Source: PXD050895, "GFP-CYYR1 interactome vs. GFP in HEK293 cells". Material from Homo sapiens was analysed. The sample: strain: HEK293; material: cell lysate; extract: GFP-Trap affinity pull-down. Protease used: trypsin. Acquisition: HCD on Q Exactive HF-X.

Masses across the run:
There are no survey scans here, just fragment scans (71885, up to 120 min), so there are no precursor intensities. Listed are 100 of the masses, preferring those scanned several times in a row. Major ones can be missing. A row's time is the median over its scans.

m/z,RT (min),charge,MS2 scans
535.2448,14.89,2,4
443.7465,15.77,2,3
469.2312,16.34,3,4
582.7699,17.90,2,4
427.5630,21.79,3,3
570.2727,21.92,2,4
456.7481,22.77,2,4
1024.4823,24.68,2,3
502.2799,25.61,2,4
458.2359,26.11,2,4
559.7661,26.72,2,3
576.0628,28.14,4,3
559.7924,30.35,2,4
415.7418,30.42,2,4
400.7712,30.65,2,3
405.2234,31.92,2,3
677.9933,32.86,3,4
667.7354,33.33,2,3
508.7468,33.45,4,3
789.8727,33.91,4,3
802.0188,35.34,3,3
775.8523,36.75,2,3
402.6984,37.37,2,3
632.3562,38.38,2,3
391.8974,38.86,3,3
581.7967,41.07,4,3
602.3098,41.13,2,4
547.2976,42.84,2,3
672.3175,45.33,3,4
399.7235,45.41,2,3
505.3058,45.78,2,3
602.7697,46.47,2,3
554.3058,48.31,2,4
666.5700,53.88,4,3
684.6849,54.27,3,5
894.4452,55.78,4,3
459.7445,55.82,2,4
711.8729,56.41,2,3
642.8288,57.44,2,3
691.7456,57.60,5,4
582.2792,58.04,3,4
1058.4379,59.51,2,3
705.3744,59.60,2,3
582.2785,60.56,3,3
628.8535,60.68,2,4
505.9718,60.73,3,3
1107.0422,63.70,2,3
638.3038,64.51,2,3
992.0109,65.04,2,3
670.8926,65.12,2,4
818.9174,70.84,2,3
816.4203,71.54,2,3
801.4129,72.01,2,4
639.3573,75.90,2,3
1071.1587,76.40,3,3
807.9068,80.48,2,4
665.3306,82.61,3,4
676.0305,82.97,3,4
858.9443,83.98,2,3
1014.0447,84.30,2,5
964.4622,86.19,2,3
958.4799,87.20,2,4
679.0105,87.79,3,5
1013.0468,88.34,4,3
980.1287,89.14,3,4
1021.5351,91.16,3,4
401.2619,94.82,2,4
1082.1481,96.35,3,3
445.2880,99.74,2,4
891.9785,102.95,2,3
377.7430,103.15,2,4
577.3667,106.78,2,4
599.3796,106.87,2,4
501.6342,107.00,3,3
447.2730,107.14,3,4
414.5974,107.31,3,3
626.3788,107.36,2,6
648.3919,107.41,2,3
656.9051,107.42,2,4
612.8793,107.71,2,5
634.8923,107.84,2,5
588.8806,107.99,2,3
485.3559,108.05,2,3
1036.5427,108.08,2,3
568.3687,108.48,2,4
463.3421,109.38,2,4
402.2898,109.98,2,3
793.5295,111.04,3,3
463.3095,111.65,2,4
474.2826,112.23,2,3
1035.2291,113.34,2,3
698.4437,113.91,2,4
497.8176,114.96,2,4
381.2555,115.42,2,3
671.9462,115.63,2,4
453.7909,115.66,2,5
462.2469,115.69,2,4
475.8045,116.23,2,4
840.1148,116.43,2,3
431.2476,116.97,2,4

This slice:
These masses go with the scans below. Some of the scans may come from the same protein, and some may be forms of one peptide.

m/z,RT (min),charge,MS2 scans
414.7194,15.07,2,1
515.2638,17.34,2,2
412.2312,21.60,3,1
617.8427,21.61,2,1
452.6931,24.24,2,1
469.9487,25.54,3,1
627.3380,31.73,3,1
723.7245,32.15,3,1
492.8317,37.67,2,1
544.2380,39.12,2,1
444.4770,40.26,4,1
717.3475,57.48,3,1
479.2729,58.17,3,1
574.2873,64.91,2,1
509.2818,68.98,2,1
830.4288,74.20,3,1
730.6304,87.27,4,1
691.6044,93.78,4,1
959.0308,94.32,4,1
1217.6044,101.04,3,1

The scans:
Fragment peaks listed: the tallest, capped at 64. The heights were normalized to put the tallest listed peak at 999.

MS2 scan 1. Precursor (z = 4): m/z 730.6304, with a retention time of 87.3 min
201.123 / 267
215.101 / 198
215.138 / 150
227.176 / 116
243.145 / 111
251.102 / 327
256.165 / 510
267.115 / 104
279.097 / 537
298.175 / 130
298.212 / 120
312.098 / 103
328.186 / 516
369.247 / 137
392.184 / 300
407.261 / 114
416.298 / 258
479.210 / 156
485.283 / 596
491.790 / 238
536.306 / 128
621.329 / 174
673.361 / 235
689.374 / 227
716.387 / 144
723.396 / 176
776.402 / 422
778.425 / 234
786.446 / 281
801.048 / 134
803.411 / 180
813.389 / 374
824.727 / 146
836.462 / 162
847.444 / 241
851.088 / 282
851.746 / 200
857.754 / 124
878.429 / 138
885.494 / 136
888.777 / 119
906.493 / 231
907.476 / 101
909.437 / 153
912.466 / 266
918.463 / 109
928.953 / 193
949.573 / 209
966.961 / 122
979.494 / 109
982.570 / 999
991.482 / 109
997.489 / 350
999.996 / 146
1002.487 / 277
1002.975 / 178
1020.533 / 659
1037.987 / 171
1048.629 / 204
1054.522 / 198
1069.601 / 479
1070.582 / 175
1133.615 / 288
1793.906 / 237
Ion assignments: y16^2+ at 878.429 | y17^2+ at 928.953 | y18^2+ at 997.489 | y22^3+ at 813.389 | y23^3+ at 851.088 | y24^3+ at 888.777 | y25^3+ at 912.466 | b3 at 256.165 | b4 at 369.247 | b16^2+ at 836.462
Proposed peptide: AIALIAEMIHTASLVHDDVIDDASSRR
Match probability: 90%
Also possible: none found
Protein: All trans-polyprenyl-diphosphate synthase PDSS1 (PDSS1, Q5T2R2)
Probable co-eluting peptide: VDLLNQEIEFLK, charge 2, m/z 730.90; its peaks: b2 at 215.101 | b3 at 328.186 | y3 at 407.261 | y4 at 536.306 | y6 at 778.425 | y7 at 906.493 | y8 at 1020.533 | y9 at 1133.615

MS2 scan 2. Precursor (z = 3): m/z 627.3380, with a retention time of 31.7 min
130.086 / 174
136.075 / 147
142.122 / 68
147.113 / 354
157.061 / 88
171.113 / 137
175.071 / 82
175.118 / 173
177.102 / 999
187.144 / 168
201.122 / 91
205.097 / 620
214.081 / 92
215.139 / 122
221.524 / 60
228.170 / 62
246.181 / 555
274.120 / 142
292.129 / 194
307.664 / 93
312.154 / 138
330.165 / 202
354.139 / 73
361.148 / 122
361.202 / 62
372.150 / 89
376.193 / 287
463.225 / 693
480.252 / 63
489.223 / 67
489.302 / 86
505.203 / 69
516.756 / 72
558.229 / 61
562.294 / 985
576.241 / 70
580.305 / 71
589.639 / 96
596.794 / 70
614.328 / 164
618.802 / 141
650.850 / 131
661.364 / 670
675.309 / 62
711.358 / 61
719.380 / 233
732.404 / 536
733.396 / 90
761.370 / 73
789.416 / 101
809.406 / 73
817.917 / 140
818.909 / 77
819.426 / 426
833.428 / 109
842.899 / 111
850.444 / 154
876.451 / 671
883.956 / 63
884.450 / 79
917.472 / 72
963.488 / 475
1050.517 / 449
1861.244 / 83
Ion assignments: y1 at 147.113 | y2 at 246.181 | y3 at 361.202 | y4 at 489.302 | y6 at 789.416 | y7 at 917.472 | y11^2+ at 650.850 | y12^2+ at 719.380 | y14^2+ at 833.428 | y15^2+ at 883.956 | y15^3+ at 589.639 | b2 at 215.139 | b3 at 330.165 | b5 at 580.305 | b7^2+ at 376.193 | b8 at 850.444 | b14^2+ at 817.917 | y1-NH3 at 130.086 | y2-H2O at 228.170 | b3-H2O at 312.154 | b5-H2O at 562.294 | b14-NH3^2+ at 809.406 | a2 at 187.144 | int(HKDV) at 480.252 | Y immonium at 136.075 | y15^2+ iso1 at 884.450
Proposed peptide: LTDIHGNVLQYHKDVK
Match probability: 99%
Also possible: none found
Protein: 3'(2'),5'-bisphosphate nucleotidase 1 (BPNT1, O95861)

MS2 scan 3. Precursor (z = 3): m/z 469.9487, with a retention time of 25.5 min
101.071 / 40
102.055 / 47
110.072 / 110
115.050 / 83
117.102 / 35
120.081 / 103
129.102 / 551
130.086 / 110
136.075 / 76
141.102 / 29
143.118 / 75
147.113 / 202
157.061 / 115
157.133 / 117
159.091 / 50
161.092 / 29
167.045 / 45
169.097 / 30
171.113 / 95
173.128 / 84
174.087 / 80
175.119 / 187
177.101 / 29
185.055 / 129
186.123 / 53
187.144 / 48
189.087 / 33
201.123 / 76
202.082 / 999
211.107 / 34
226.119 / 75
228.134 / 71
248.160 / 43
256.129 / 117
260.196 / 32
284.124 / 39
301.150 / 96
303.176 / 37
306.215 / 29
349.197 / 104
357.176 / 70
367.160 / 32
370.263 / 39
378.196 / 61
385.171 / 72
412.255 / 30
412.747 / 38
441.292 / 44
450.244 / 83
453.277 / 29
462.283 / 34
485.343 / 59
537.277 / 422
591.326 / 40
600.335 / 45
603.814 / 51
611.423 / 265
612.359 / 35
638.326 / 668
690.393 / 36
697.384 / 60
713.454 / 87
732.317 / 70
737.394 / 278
Ion assignments: y1 at 147.113 | y2 at 260.196 | y11^2+ at 612.359 | b7 at 737.394 | y1-H2O at 129.102 | y1-NH3 at 130.086 | a2 at 157.133 | Q immonium at 101.071 | E immonium at 102.055 | H immonium at 110.072
Proposed peptide: AIHKETGQIVAIK
Match probability: 90%
Also possible: none found
Protein: Serine/threonine-protein kinase 4 (STK4, Q13043)

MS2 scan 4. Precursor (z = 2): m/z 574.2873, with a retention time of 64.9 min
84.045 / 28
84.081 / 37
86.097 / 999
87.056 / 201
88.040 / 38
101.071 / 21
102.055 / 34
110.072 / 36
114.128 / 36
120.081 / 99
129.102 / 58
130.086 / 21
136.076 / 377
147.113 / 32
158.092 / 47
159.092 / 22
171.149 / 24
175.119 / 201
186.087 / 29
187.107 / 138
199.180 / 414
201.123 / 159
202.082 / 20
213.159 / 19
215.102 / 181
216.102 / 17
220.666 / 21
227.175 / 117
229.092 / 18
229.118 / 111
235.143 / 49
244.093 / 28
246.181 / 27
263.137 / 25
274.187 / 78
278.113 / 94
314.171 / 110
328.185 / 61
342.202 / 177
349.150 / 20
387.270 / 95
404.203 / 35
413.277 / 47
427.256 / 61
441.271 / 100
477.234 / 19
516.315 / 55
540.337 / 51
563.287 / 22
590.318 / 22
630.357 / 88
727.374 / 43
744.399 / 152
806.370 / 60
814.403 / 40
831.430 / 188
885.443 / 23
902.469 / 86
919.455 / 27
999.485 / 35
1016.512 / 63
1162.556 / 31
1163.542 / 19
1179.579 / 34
Ion assignments: y1 at 147.113 | y2 at 246.181 | y5 at 563.287 | y7 at 806.370 | y8 at 919.455 | b2 at 229.118 | b3 at 342.202 | y1-H2O at 129.102 | y1-NH3 at 130.086 | a1 at 88.040 | a2 at 201.123 | E-H2O immonium at 84.045 | K-NH3 immonium at 84.081 | L/I immonium at 86.097 | N immonium at 87.056 | E immonium at 102.055
Proposed peptide: DLINEAMDVK
Match probability: 99%
Also possible: none found
Protein: Serine/threonine-protein kinase 4 (STK4, Q13043)

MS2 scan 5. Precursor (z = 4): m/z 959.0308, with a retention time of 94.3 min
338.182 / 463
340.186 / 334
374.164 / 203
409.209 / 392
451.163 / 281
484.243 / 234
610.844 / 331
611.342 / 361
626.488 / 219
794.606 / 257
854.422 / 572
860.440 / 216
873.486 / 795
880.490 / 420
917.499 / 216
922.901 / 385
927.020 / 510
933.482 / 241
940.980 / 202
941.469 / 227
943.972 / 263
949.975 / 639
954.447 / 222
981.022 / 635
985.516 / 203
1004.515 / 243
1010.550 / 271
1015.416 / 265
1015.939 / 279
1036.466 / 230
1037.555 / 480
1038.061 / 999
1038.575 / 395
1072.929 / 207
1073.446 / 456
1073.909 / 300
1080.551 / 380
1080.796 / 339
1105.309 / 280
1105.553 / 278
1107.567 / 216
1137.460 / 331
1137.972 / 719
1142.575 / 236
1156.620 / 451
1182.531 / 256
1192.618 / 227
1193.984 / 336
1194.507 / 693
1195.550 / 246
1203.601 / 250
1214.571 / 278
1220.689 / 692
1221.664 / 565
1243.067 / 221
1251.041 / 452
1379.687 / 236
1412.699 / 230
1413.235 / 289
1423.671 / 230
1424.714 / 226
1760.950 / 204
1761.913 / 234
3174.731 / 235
Ion assignments: y8 at 873.486 | y9 at 1010.550 | y11 at 1220.689 | y11^2+ at 610.844 | y16^2+ at 880.490 | y31^2+ at 1760.950 | b16^3+ at 611.342 | b17^2+ at 981.022 | b18^2+ at 1037.555 | b18^2+ iso1 at 1038.061
Proposed peptide: KIAELEMGLLHLQQNIEIPEISLPIHPMITNVAK
Match probability: 60%
Also possible: none found
Protein: Cytoplasmic dynein 1 heavy chain 1 (DYNC1H1, Q14204), if the peptide is right

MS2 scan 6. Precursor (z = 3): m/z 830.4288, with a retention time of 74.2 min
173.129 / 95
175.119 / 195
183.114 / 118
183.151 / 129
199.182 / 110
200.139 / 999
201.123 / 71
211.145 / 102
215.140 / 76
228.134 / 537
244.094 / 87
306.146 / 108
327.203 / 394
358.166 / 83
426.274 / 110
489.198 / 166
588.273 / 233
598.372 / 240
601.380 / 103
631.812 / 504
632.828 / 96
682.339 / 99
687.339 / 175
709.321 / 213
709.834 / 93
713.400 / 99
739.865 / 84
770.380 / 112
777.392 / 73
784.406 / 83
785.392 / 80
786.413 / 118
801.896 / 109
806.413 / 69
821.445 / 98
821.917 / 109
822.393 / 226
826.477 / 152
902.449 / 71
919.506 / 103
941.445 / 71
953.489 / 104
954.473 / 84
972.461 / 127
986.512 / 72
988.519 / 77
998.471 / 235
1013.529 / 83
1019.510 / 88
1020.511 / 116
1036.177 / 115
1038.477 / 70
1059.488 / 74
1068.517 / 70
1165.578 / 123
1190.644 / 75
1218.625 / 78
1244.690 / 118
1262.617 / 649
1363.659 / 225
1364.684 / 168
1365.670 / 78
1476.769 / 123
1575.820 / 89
Ion assignments: y7 at 777.392 | y9 at 1068.517 | y10 at 1165.578 | y11 at 1262.617 | y11^2+ at 631.812 | y12 at 1363.659 | y12^2+ at 682.339 | y13 at 1476.769 | y14 at 1575.820 | b2 at 228.134 | b3 at 327.203 | b4 at 426.274 | b9 at 1013.529 | a2 at 200.139 | int(IT) at 215.140 | int(EN) at 244.094 | int(VMEE) at 489.198
Proposed peptide: NIVVMEEVVITPPYQVENCKGK
Match probability: 90%
Also possible: none found
Protein: Protein LSM12 (LSM12, Q3MHD2)

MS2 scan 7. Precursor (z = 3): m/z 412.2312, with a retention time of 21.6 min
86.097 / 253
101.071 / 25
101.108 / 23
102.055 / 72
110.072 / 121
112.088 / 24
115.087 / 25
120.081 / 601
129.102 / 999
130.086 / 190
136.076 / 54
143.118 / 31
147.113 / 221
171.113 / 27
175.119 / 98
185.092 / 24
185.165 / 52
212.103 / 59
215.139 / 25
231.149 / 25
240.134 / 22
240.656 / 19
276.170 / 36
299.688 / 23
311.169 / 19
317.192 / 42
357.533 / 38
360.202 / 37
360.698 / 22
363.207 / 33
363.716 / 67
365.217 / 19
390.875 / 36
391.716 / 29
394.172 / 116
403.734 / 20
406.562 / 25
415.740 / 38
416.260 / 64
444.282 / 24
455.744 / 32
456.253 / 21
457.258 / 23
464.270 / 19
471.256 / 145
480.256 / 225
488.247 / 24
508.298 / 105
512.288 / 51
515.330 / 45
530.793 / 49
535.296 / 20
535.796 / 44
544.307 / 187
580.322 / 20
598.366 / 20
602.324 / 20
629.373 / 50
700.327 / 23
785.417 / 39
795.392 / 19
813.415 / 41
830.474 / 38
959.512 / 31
Ion assignments: y1 at 147.113 | y4 at 444.282 | y6^2+ at 365.217 | y7 at 830.474 | y7^2+ at 415.740 | y8 at 959.512 | y8^2+ at 480.256 | y9^2+ at 544.307 | y9^3+ at 363.207 | b2 at 276.170 | b8^2+ at 488.247 | y1-H2O at 129.102 | y1-NH3 at 130.086 | y8-H2O^2+ at 471.256 | y9-H2O^2+ at 535.296 | int(PS) at 185.092 | L/I immonium at 86.097 | K immonium at 101.108 | E immonium at 102.055 | R-NH3 immonium at 112.088 | F immonium at 120.081
Proposed peptide: FKETERPSIK
Match probability: 99%
Also possible: none found
Protein: Anillin (ANLN, Q9NQW6)

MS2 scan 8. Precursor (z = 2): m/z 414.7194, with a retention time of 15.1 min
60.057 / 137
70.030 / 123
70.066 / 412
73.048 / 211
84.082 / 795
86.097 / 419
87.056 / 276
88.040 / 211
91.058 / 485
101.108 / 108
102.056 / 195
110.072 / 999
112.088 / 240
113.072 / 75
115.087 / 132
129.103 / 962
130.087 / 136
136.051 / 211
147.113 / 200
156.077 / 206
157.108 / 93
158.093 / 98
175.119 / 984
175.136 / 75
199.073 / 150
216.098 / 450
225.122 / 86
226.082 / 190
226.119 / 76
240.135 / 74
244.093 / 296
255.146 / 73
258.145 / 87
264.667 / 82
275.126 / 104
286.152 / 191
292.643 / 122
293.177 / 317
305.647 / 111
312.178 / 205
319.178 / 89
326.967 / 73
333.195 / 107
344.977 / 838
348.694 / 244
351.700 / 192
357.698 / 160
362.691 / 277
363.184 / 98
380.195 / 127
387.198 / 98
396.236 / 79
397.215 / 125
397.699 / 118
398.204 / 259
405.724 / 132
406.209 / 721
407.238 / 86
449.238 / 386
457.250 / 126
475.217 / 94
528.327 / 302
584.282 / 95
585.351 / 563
Ion assignments: y1 at 147.113 | y4 at 528.327 | y4^2+ at 264.667 | y5 at 585.351 | y5^2+ at 293.177 | y6^2+ at 357.698 | b2 at 244.093 | y1-H2O at 129.103 | y1-NH3 at 130.087 | y6-H2O^2+ at 348.694 | b2-H2O at 226.082 | a1 at 87.056 | a2 at 216.098 | parent-NH3^2+ at 406.209 | P immonium at 70.066 | K-NH3 immonium at 84.082 | K immonium at 101.108 | E immonium at 102.056 | R-NH3 immonium at 112.088
Proposed peptide: NEGPQRK
Match probability: 90%
Also possible: none found
Protein: Anillin (ANLN, Q9NQW6)

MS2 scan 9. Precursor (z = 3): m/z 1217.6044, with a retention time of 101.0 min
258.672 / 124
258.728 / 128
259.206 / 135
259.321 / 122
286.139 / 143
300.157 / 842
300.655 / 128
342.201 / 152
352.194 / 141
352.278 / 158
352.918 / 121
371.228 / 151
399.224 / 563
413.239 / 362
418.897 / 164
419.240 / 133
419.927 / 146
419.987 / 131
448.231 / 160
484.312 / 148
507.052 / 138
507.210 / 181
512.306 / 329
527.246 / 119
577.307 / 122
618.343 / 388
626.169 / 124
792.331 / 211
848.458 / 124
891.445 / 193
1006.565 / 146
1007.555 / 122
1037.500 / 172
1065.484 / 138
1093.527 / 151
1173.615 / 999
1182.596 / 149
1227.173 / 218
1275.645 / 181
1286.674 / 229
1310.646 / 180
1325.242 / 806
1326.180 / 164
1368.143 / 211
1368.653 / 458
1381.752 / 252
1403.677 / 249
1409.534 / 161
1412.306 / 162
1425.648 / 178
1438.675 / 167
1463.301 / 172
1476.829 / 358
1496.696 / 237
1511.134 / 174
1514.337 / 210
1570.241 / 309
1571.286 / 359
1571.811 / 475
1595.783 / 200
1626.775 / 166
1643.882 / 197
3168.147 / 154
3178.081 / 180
Ion assignments: y6 at 618.343 | y14 at 1595.783 | y21^2+ at 1182.596 | y24^2+ at 1310.646 | y25^2+ at 1368.143 | y26^2+ at 1403.677 | y28^2+ at 1496.696 | y29^2+ at 1570.241 | y30^2+ at 1626.775 | b3 at 300.157 | b4 at 399.224 | b5 at 512.306 | a4 at 371.228 | a5 at 484.312 | int(DGL) at 286.139 | int(EVL) at 342.201 | int(AEVL) at 413.239 | int(YEN(deam)V) at 507.210 | y25^2+ iso1 at 1368.653
Proposed peptide: VAEVLFDAADANAIEEVNLAYEN(deam)VKEVDGLDVSK
Match probability: 75%
Also possible: VAEVLFDAADANAIEEVN(deam)LAYENVKEVDGLDVSK 5%
Protein: Cytoplasmic dynein 1 heavy chain 1 (DYNC1H1, Q14204), if the peptide is right

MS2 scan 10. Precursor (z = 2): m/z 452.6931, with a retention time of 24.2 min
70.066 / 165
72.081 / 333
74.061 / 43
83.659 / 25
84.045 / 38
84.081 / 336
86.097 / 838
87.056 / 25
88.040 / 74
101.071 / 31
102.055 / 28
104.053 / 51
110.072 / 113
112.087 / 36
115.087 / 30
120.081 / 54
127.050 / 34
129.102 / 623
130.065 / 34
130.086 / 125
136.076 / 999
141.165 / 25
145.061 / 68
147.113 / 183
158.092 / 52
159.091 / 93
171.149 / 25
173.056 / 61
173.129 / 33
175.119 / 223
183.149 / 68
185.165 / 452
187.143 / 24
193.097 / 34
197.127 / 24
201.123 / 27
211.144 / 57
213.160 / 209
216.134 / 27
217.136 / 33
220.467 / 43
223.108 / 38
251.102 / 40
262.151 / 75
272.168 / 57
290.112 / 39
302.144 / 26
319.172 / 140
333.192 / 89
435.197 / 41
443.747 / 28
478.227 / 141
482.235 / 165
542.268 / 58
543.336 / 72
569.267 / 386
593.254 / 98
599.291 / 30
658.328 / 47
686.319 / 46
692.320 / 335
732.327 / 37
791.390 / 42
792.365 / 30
Ion assignments: y1 at 175.119 | y2 at 262.151 | y3 at 319.172 | y4 at 482.235 | y5 at 569.267 | y6 at 732.327 | b2 at 173.056 | y1-NH3 at 158.092 | y3-NH3 at 302.144 | a1 at 88.040 | a2 at 145.061 | R-NH3 immonium at 112.087 | Y immonium at 136.076
Proposed peptide: DGYSYGSR
Match probability: 99%
Also possible: none found
Protein: Serine/arginine-rich splicing factor 6 (SRSF6, Q13247)

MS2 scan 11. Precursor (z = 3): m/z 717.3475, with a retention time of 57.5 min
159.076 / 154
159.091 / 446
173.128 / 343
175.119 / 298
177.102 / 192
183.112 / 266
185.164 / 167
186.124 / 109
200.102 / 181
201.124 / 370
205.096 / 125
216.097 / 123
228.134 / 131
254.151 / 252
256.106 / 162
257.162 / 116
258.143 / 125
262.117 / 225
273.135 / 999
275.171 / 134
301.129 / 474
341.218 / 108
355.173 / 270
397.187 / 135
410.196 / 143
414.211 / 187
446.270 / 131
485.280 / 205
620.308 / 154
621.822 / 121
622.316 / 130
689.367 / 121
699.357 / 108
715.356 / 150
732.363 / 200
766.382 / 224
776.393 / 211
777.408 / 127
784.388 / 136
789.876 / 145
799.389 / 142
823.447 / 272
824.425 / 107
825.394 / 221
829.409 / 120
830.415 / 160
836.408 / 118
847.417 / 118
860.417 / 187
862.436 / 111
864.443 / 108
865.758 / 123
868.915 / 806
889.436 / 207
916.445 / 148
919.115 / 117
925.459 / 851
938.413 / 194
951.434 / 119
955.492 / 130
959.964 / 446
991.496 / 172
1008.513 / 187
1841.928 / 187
Ion assignments: y2 at 275.171 | y11^2+ at 732.363 | y12^2+ at 789.876 | y13^2+ at 825.394 | y14^2+ at 868.915 | y15^2+ at 925.459 | b2 at 301.129 | b3 at 414.211 | b8 at 916.445 | y2-H2O at 257.162 | y2-NH3 at 258.143 | b3-NH3 at 397.187 | a2 at 273.135 | W immonium at 159.091
Proposed peptide: NWLSADTKEERDLWMQK
Match probability: 90%
Also possible: none found
Protein: Anillin (ANLN, Q9NQW6)

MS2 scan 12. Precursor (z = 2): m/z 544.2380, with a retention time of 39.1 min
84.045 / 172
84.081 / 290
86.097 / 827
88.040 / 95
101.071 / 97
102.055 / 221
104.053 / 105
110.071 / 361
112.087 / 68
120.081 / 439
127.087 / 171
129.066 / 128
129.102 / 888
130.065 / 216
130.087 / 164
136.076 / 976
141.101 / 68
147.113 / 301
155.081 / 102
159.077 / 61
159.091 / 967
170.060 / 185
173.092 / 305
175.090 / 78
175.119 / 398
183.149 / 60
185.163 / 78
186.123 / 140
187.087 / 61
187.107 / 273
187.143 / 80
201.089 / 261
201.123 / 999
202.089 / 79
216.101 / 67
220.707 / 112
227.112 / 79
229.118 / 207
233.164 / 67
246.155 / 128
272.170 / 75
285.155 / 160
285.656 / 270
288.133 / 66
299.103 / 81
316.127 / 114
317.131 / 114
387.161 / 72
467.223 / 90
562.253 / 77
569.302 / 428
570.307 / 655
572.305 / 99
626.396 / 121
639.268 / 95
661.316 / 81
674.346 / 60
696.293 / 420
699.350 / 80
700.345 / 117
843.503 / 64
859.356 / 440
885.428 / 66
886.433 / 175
Ion assignments: y1 at 175.119 | y3 at 467.223 | y5 at 639.268 | y6 at 696.293 | y7 at 859.356 | b2 at 229.118 | a1 at 88.040 | a2 at 201.123 | E-H2O immonium at 84.045 | L/I immonium at 86.097 | E immonium at 102.055 | R-NH3 immonium at 112.087 | Y immonium at 136.076
Proposed peptide: DIYGGDYER
Match probability: 99%
Also possible: none found
Protein: Pantothenate kinase 1 (PANK1, Q8TE04) (or a close relative)

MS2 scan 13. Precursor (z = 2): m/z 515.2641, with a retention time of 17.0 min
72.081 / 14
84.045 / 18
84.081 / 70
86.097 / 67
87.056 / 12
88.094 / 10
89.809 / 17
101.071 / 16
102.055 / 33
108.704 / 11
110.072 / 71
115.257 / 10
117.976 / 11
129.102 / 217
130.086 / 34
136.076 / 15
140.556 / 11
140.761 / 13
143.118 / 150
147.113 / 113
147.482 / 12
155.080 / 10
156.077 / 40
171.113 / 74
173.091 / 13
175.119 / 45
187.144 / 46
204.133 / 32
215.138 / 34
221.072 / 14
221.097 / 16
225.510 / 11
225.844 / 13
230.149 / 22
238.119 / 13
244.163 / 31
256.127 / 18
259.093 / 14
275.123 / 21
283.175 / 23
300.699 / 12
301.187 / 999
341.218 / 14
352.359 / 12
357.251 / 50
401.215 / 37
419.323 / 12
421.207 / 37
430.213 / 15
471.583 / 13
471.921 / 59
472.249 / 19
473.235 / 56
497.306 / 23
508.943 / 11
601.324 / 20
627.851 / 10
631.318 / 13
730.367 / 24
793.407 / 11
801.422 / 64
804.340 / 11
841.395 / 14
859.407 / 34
Ion assignments: y1 at 147.113 | y5 at 473.235 | y6 at 601.324 | y7 at 730.367 | y8 at 859.407 | y8^2+ at 430.213 | b2 at 171.113 | y1-H2O at 129.102 | y1-NH3 at 130.086 | y8-H2O at 841.395 | y8-H2O^2+ at 421.207 | a2 at 143.118 | int(KPG) at 283.175 | E-H2O immonium at 84.045 | K-NH3 immonium at 84.081 | L/I immonium at 86.097 | E immonium at 102.055
Proposed peptide: GLEEKPGGDK
Match probability: 99%
Also possible: none found
Protein: Denticleless protein homolog (DTL, Q9NZJ0)

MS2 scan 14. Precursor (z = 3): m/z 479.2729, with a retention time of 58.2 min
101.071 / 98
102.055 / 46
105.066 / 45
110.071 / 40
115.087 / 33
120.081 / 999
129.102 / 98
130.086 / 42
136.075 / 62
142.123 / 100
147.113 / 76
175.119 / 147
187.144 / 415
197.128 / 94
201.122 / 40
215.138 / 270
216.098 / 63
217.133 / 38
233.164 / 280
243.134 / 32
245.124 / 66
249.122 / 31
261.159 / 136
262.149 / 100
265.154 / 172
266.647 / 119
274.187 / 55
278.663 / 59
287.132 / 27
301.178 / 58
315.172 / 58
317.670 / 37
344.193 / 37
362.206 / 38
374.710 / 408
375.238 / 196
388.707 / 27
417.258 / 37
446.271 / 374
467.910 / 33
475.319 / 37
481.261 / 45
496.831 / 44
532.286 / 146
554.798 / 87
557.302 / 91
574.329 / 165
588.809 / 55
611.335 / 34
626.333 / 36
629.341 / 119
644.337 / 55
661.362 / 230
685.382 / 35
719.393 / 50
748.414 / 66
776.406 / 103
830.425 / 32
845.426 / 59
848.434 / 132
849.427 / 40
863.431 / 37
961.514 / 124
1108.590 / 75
Ion assignments: y1 at 147.113 | y4 at 475.319 | y6 at 719.393 | y7 at 848.434 | y8 at 961.514 | y8^2+ at 481.261 | y9 at 1108.590 | y9^2+ at 554.798 | y10^2+ at 611.335 | b2 at 215.138 | b10^2+ at 588.809 | y1-H2O at 129.102 | y1-NH3 at 130.086 | y7-H2O at 830.425 | b2-H2O at 197.128 | a2 at 187.144 | int(TLF-H2O) at 344.193 | int(TLF) at 362.206 | E immonium at 102.055 | F immonium at 120.081
Proposed peptide: ITLFLEEDKSLK
Match probability: 99%
Also possible: none found
Protein: Anillin (ANLN, Q9NQW6)
Probable co-eluting peptide: FLRDPFSQALSR, charge 3, m/z 479.59; its peaks: y1 at 175.119 | b2 at 261.159 | y2 at 262.149 | b3 at 417.258 | y4 at 446.271 | b4 at 532.286 | y5 at 574.329 | b5 at 629.341 | y6 at 661.362 | b6 at 776.406

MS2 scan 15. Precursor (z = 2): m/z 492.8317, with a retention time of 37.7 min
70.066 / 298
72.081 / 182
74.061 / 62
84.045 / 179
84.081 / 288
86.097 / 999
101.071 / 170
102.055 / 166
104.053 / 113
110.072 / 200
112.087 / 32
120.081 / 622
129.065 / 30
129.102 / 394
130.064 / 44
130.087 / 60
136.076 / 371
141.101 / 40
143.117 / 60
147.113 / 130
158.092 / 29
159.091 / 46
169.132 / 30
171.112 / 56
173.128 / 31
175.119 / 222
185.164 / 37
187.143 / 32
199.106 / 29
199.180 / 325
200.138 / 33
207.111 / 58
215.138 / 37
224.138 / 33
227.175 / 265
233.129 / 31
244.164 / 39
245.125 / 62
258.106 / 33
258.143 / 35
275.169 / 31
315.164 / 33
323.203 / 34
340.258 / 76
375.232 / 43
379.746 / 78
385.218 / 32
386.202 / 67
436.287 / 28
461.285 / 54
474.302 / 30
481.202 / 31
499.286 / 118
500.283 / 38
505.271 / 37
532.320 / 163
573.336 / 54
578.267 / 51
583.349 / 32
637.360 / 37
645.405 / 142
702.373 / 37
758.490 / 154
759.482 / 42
Ion assignments: y1 at 175.119 | y4 at 461.285 | y5 at 532.320 | y6 at 645.405 | y6^2+ at 323.203 | y7 at 758.490 | y7^2+ at 379.746 | y8^2+ at 436.287 | b2 at 227.175 | b3 at 340.258 | y1-NH3 at 158.092 | a2 at 199.180 | T immonium at 74.061 | K-NH3 immonium at 84.081 | L/I immonium at 86.097 | R-NH3 immonium at 112.087
Proposed peptide: LLLIATGKR
Match probability: 99%
Also possible: none found
Protein: Anillin (ANLN, Q9NQW6)
Probable co-eluting peptide: KADAIFQEGIQQK, charge 3, m/z 492.60; its peaks: y1 at 147.113 | b2 at 200.138 | y2 at 275.169 | b3 at 315.164 | b4 at 386.202 | b5 at 499.286 | y5 at 573.336 | y6 at 702.373

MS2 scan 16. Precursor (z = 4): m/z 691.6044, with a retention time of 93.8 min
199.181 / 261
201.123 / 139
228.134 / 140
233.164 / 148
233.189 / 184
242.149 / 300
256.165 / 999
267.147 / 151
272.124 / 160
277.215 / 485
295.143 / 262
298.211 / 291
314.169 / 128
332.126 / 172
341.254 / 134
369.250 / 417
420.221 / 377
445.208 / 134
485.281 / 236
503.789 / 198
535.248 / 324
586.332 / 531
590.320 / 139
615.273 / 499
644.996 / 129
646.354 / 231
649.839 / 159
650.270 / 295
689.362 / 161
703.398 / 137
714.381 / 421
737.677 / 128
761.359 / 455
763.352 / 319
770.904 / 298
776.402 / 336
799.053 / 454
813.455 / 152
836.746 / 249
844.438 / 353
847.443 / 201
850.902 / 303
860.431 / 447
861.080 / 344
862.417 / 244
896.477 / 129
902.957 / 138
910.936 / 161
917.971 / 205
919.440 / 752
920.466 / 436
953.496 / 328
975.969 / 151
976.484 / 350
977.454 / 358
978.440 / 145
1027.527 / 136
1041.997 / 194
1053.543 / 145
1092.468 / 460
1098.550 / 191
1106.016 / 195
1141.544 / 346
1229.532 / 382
Relative to scan 1, this peptide measures about 156.10 Da lighter. Shared peaks include scan 1's b3 and b4. Shifted by that mass, divided by the ion's charge: that scan's y17^2+ to 850.902 (y16^2+ here), y18^2+ to 919.440 (y17^2+ here), y22^3+ to 761.359 (y21^3+ here), y23^3+ to 799.053 (y22^3+ here), y24^3+ to 836.746 (y23^3+ here).
Ion assignments: y4 at 420.221 | y5 at 535.248 | y6 at 650.270 | y7 at 763.352 | y8 at 862.417 | y9 at 977.454 | y10 at 1092.468 | y11 at 1229.532 | y11^2+ at 615.273 | y16^2+ at 850.902 | y17^2+ at 919.440 | y18^2+ at 975.969 | y20^2+ at 1106.016 | y20^3+ at 737.677 | y21^2+ at 1141.544 | y21^3+ at 761.359 | y22^3+ at 799.053 | y23^3+ at 836.746 | y24^3+ at 860.431 | b3 at 256.165 | b4 at 369.250 | b8 at 813.455 | y17-NH3^2+ at 910.936 | a4 at 341.254 | int(SL) at 201.123 | int(IAL) at 298.211 | int(IAE) at 314.169 | int(AEM) at 332.126 | int(IAEM) at 445.208
Proposed peptide: AIALIAEMIHTASLVHDDVIDDASSR
Match probability: 99%
Also possible: none found
Protein: All trans-polyprenyl-diphosphate synthase PDSS1 (PDSS1, Q5T2R2)

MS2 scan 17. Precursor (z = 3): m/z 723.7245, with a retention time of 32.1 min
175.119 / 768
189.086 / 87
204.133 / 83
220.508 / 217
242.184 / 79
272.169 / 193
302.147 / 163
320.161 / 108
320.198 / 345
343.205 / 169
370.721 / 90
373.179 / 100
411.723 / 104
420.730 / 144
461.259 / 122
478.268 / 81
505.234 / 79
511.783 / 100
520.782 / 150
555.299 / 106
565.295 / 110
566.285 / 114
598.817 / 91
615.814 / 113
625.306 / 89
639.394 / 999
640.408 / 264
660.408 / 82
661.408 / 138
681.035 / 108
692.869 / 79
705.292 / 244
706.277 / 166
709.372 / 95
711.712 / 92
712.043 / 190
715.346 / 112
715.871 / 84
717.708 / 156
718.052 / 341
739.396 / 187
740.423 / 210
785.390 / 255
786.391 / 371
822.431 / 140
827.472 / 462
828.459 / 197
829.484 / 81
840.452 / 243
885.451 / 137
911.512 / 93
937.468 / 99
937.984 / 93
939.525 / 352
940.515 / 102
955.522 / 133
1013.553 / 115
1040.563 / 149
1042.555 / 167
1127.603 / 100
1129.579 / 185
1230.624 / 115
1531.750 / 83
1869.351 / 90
Ion assignments: y1 at 175.119 | y2 at 272.169 | y3 at 343.205 | y6 at 639.394 | y6^2+ at 320.198 | y7 at 740.423 | y7^2+ at 370.721 | y8 at 827.472 | y9 at 955.522 | y9^2+ at 478.268 | y10 at 1042.555 | y11 at 1129.579 | y11^2+ at 565.295 | y12 at 1230.624 | y12^2+ at 615.814 | y14^2+ at 715.871 | b3 at 373.179 | b7 at 739.396 | b8 at 840.452 | b8^2+ at 420.730 | b9 at 939.525 | b10 at 1040.563 | b10^2+ at 520.782 | b11 at 1127.603 | b8-H2O at 822.431 | b8-H2O^2+ at 411.723 | b9-H2O^2+ at 461.259 | b10-H2O^2+ at 511.783 | b11-H2O^2+ at 555.299 | b12-H2O^2+ at 598.817 | b19-H2O^2+ at 940.515 | a2 at 189.086 | parent-H2O^3+ at 717.708 | parent-NH3^3+ at 718.052
Proposed peptide: ESRPGLVTVTSSQSTPAKAPR
Match probability: 99%
Also possible: none found
Protein: Denticleless protein homolog (DTL, Q9NZJ0)

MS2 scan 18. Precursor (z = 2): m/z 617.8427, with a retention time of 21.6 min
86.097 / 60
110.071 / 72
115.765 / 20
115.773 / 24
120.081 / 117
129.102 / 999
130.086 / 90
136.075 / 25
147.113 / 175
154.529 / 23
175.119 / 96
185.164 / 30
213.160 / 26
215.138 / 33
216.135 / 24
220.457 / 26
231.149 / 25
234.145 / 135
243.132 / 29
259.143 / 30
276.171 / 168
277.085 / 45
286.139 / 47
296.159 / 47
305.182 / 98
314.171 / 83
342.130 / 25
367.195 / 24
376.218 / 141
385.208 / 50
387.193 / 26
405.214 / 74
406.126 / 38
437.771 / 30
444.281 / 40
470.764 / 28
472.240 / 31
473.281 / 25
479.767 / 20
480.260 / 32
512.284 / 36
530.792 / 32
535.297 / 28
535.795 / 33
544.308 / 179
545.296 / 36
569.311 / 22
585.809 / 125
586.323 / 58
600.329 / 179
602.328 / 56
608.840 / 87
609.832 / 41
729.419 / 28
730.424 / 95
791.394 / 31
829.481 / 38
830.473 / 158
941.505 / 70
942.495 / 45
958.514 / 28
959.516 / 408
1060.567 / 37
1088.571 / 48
The same neutral mass as scan 7, at another charge and at about the same time. The peaks in common include that scan's b2, y1, y4, y7, y8, y8^2+ and y9^2+.
Ion assignments: y1 at 147.113 | y4 at 444.281 | y6 at 729.419 | y7 at 830.473 | y8 at 959.516 | y8^2+ at 480.260 | y9^2+ at 544.308 | b2 at 276.171 | b3 at 405.214 | b6 at 791.394 | b9 at 1088.571 | y1-H2O at 129.102 | y1-NH3 at 130.086 | y8-H2O at 941.505 | y8-NH3 at 942.495 | y9-H2O^2+ at 535.297 | b2-NH3 at 259.143 | parent-H2O^2+ at 608.840 | L/I immonium at 86.097 | F immonium at 120.081 | y9-H2O^2+ iso1 at 535.795
Proposed peptide: FKETERPSIK
Match probability: 98%
Also possible: none found
Protein: Anillin (ANLN, Q9NQW6)

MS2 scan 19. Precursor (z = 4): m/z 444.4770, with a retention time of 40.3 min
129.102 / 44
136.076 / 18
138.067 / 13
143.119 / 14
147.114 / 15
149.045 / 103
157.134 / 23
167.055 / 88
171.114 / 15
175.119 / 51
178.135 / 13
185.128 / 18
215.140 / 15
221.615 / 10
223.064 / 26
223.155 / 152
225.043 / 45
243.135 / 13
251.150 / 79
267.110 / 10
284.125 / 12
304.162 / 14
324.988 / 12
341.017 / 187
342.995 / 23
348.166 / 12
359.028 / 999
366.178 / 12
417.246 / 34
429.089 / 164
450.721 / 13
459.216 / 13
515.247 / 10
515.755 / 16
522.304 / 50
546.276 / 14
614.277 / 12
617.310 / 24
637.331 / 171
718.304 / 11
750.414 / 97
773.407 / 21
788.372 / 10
Ion assignments: y1 at 175.119 | y2 at 304.162 | y3 at 417.246 | b2 at 267.110 | b3 at 366.178 | b8^2+ at 515.247 | b3-H2O at 348.166 | b10-H2O^2+ at 614.277
Proposed peptide: HEVHFLHEESILER
Match probability: 90%
Also possible: none found
Protein: DNA mismatch repair protein Mlh1 (MLH1, P40692)

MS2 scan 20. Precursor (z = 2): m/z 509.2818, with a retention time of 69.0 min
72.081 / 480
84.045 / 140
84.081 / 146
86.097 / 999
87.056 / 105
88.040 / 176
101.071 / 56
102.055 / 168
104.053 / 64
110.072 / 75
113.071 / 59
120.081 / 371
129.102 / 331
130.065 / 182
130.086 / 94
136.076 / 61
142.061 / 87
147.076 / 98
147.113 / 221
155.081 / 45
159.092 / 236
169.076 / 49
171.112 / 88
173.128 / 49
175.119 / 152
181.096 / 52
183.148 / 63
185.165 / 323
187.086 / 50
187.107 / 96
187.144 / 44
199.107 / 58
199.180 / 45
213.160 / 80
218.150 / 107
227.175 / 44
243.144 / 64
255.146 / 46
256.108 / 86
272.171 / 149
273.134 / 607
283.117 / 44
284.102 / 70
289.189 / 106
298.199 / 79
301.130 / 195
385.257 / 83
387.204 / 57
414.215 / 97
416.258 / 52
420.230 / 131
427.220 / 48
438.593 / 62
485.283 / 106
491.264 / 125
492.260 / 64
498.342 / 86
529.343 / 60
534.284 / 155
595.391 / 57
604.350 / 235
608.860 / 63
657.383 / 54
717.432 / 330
Ion assignments: y1 at 147.113 | y2 at 218.150 | y3 at 289.189 | y4 at 420.230 | y5 at 491.264 | y6 at 604.350 | y7 at 717.432 | b2 at 301.130 | b3 at 414.215 | y1-H2O at 129.102 | y1-NH3 at 130.086 | b2-H2O at 283.117 | b2-NH3 at 284.102 | a1 at 87.056 | a2 at 273.134 | int(LL-CO) at 199.180 | int(LL) at 227.175 | int(LAMA) at 387.204 | K-NH3 immonium at 84.081 | L/I immonium at 86.097 | M immonium at 104.053 | W immonium at 159.092
Proposed peptide: NWLLAMAAK
Match probability: 99%
Also possible: none found
Protein: Denticleless protein homolog (DTL, Q9NZJ0)

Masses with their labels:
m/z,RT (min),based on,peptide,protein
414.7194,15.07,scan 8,NEGPQRK,ANLN
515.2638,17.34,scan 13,GLEEKPGGDK,DTL
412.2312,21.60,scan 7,FKETERPSIK,ANLN
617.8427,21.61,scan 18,FKETERPSIK,ANLN
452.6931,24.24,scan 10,DGYSYGSR,SRSF6
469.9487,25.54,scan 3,AIHKETGQIVAIK,STK4
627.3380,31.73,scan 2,LTDIHGNVLQYHKDVK,BPNT1
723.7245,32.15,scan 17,ESRPGLVTVTSSQSTPAKAPR,DTL
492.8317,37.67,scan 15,LLLIATGKR,ANLN
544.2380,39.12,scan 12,DIYGGDYER,PANK1 (or a close relative)
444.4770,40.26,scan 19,HEVHFLHEESILER,MLH1
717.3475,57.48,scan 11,NWLSADTKEERDLWMQK,ANLN
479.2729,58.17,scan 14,ITLFLEEDKSLK,ANLN
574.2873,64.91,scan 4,DLINEAMDVK,STK4
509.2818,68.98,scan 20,NWLLAMAAK,DTL
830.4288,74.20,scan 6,NIVVMEEVVITPPYQVENCKGK,LSM12
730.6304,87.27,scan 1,AIALIAEMIHTASLVHDDVIDDASSRR,PDSS1
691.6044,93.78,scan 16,AIALIAEMIHTASLVHDDVIDDASSR,PDSS1
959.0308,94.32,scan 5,KIAELEMGLLHLQQNIEIPEISLPIHPMITNVAK (uncertain),"DYNC1H1, if the peptide is right"
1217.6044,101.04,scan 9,VAEVLFDAADANAIEEVNLAYEN(deam)VKEVDGLDVSK (uncertain),"DYNC1H1, if the peptide is right"

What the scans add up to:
- Scans 1 and 16: 2 peptides of All trans-polyprenyl-diphosphate synthase PDSS1 (PDSS1, Q5T2R2). These scans cover residues 164-190 of its 415 residues.
- Scans 3 and 4: 2 peptides of Serine/threonine-protein kinase 4 (STK4, Q13043). These scans cover residues 47-59 and 292-301 of its 487 residues.
- Scans 7, 8, 11, 14, 15 and 18: 5 peptides of Anillin (ANLN, Q9NQW6). These scans cover residues 522-533, 681-690, 762-770, 782-788 and 1085-1101 of its 1124 residues.
- Scans 13, 17 and 20: 3 peptides of Denticleless protein homolog (DTL, Q9NZJ0). These scans cover residues 393-402, 415-435 and 661-669 of its 730 residues.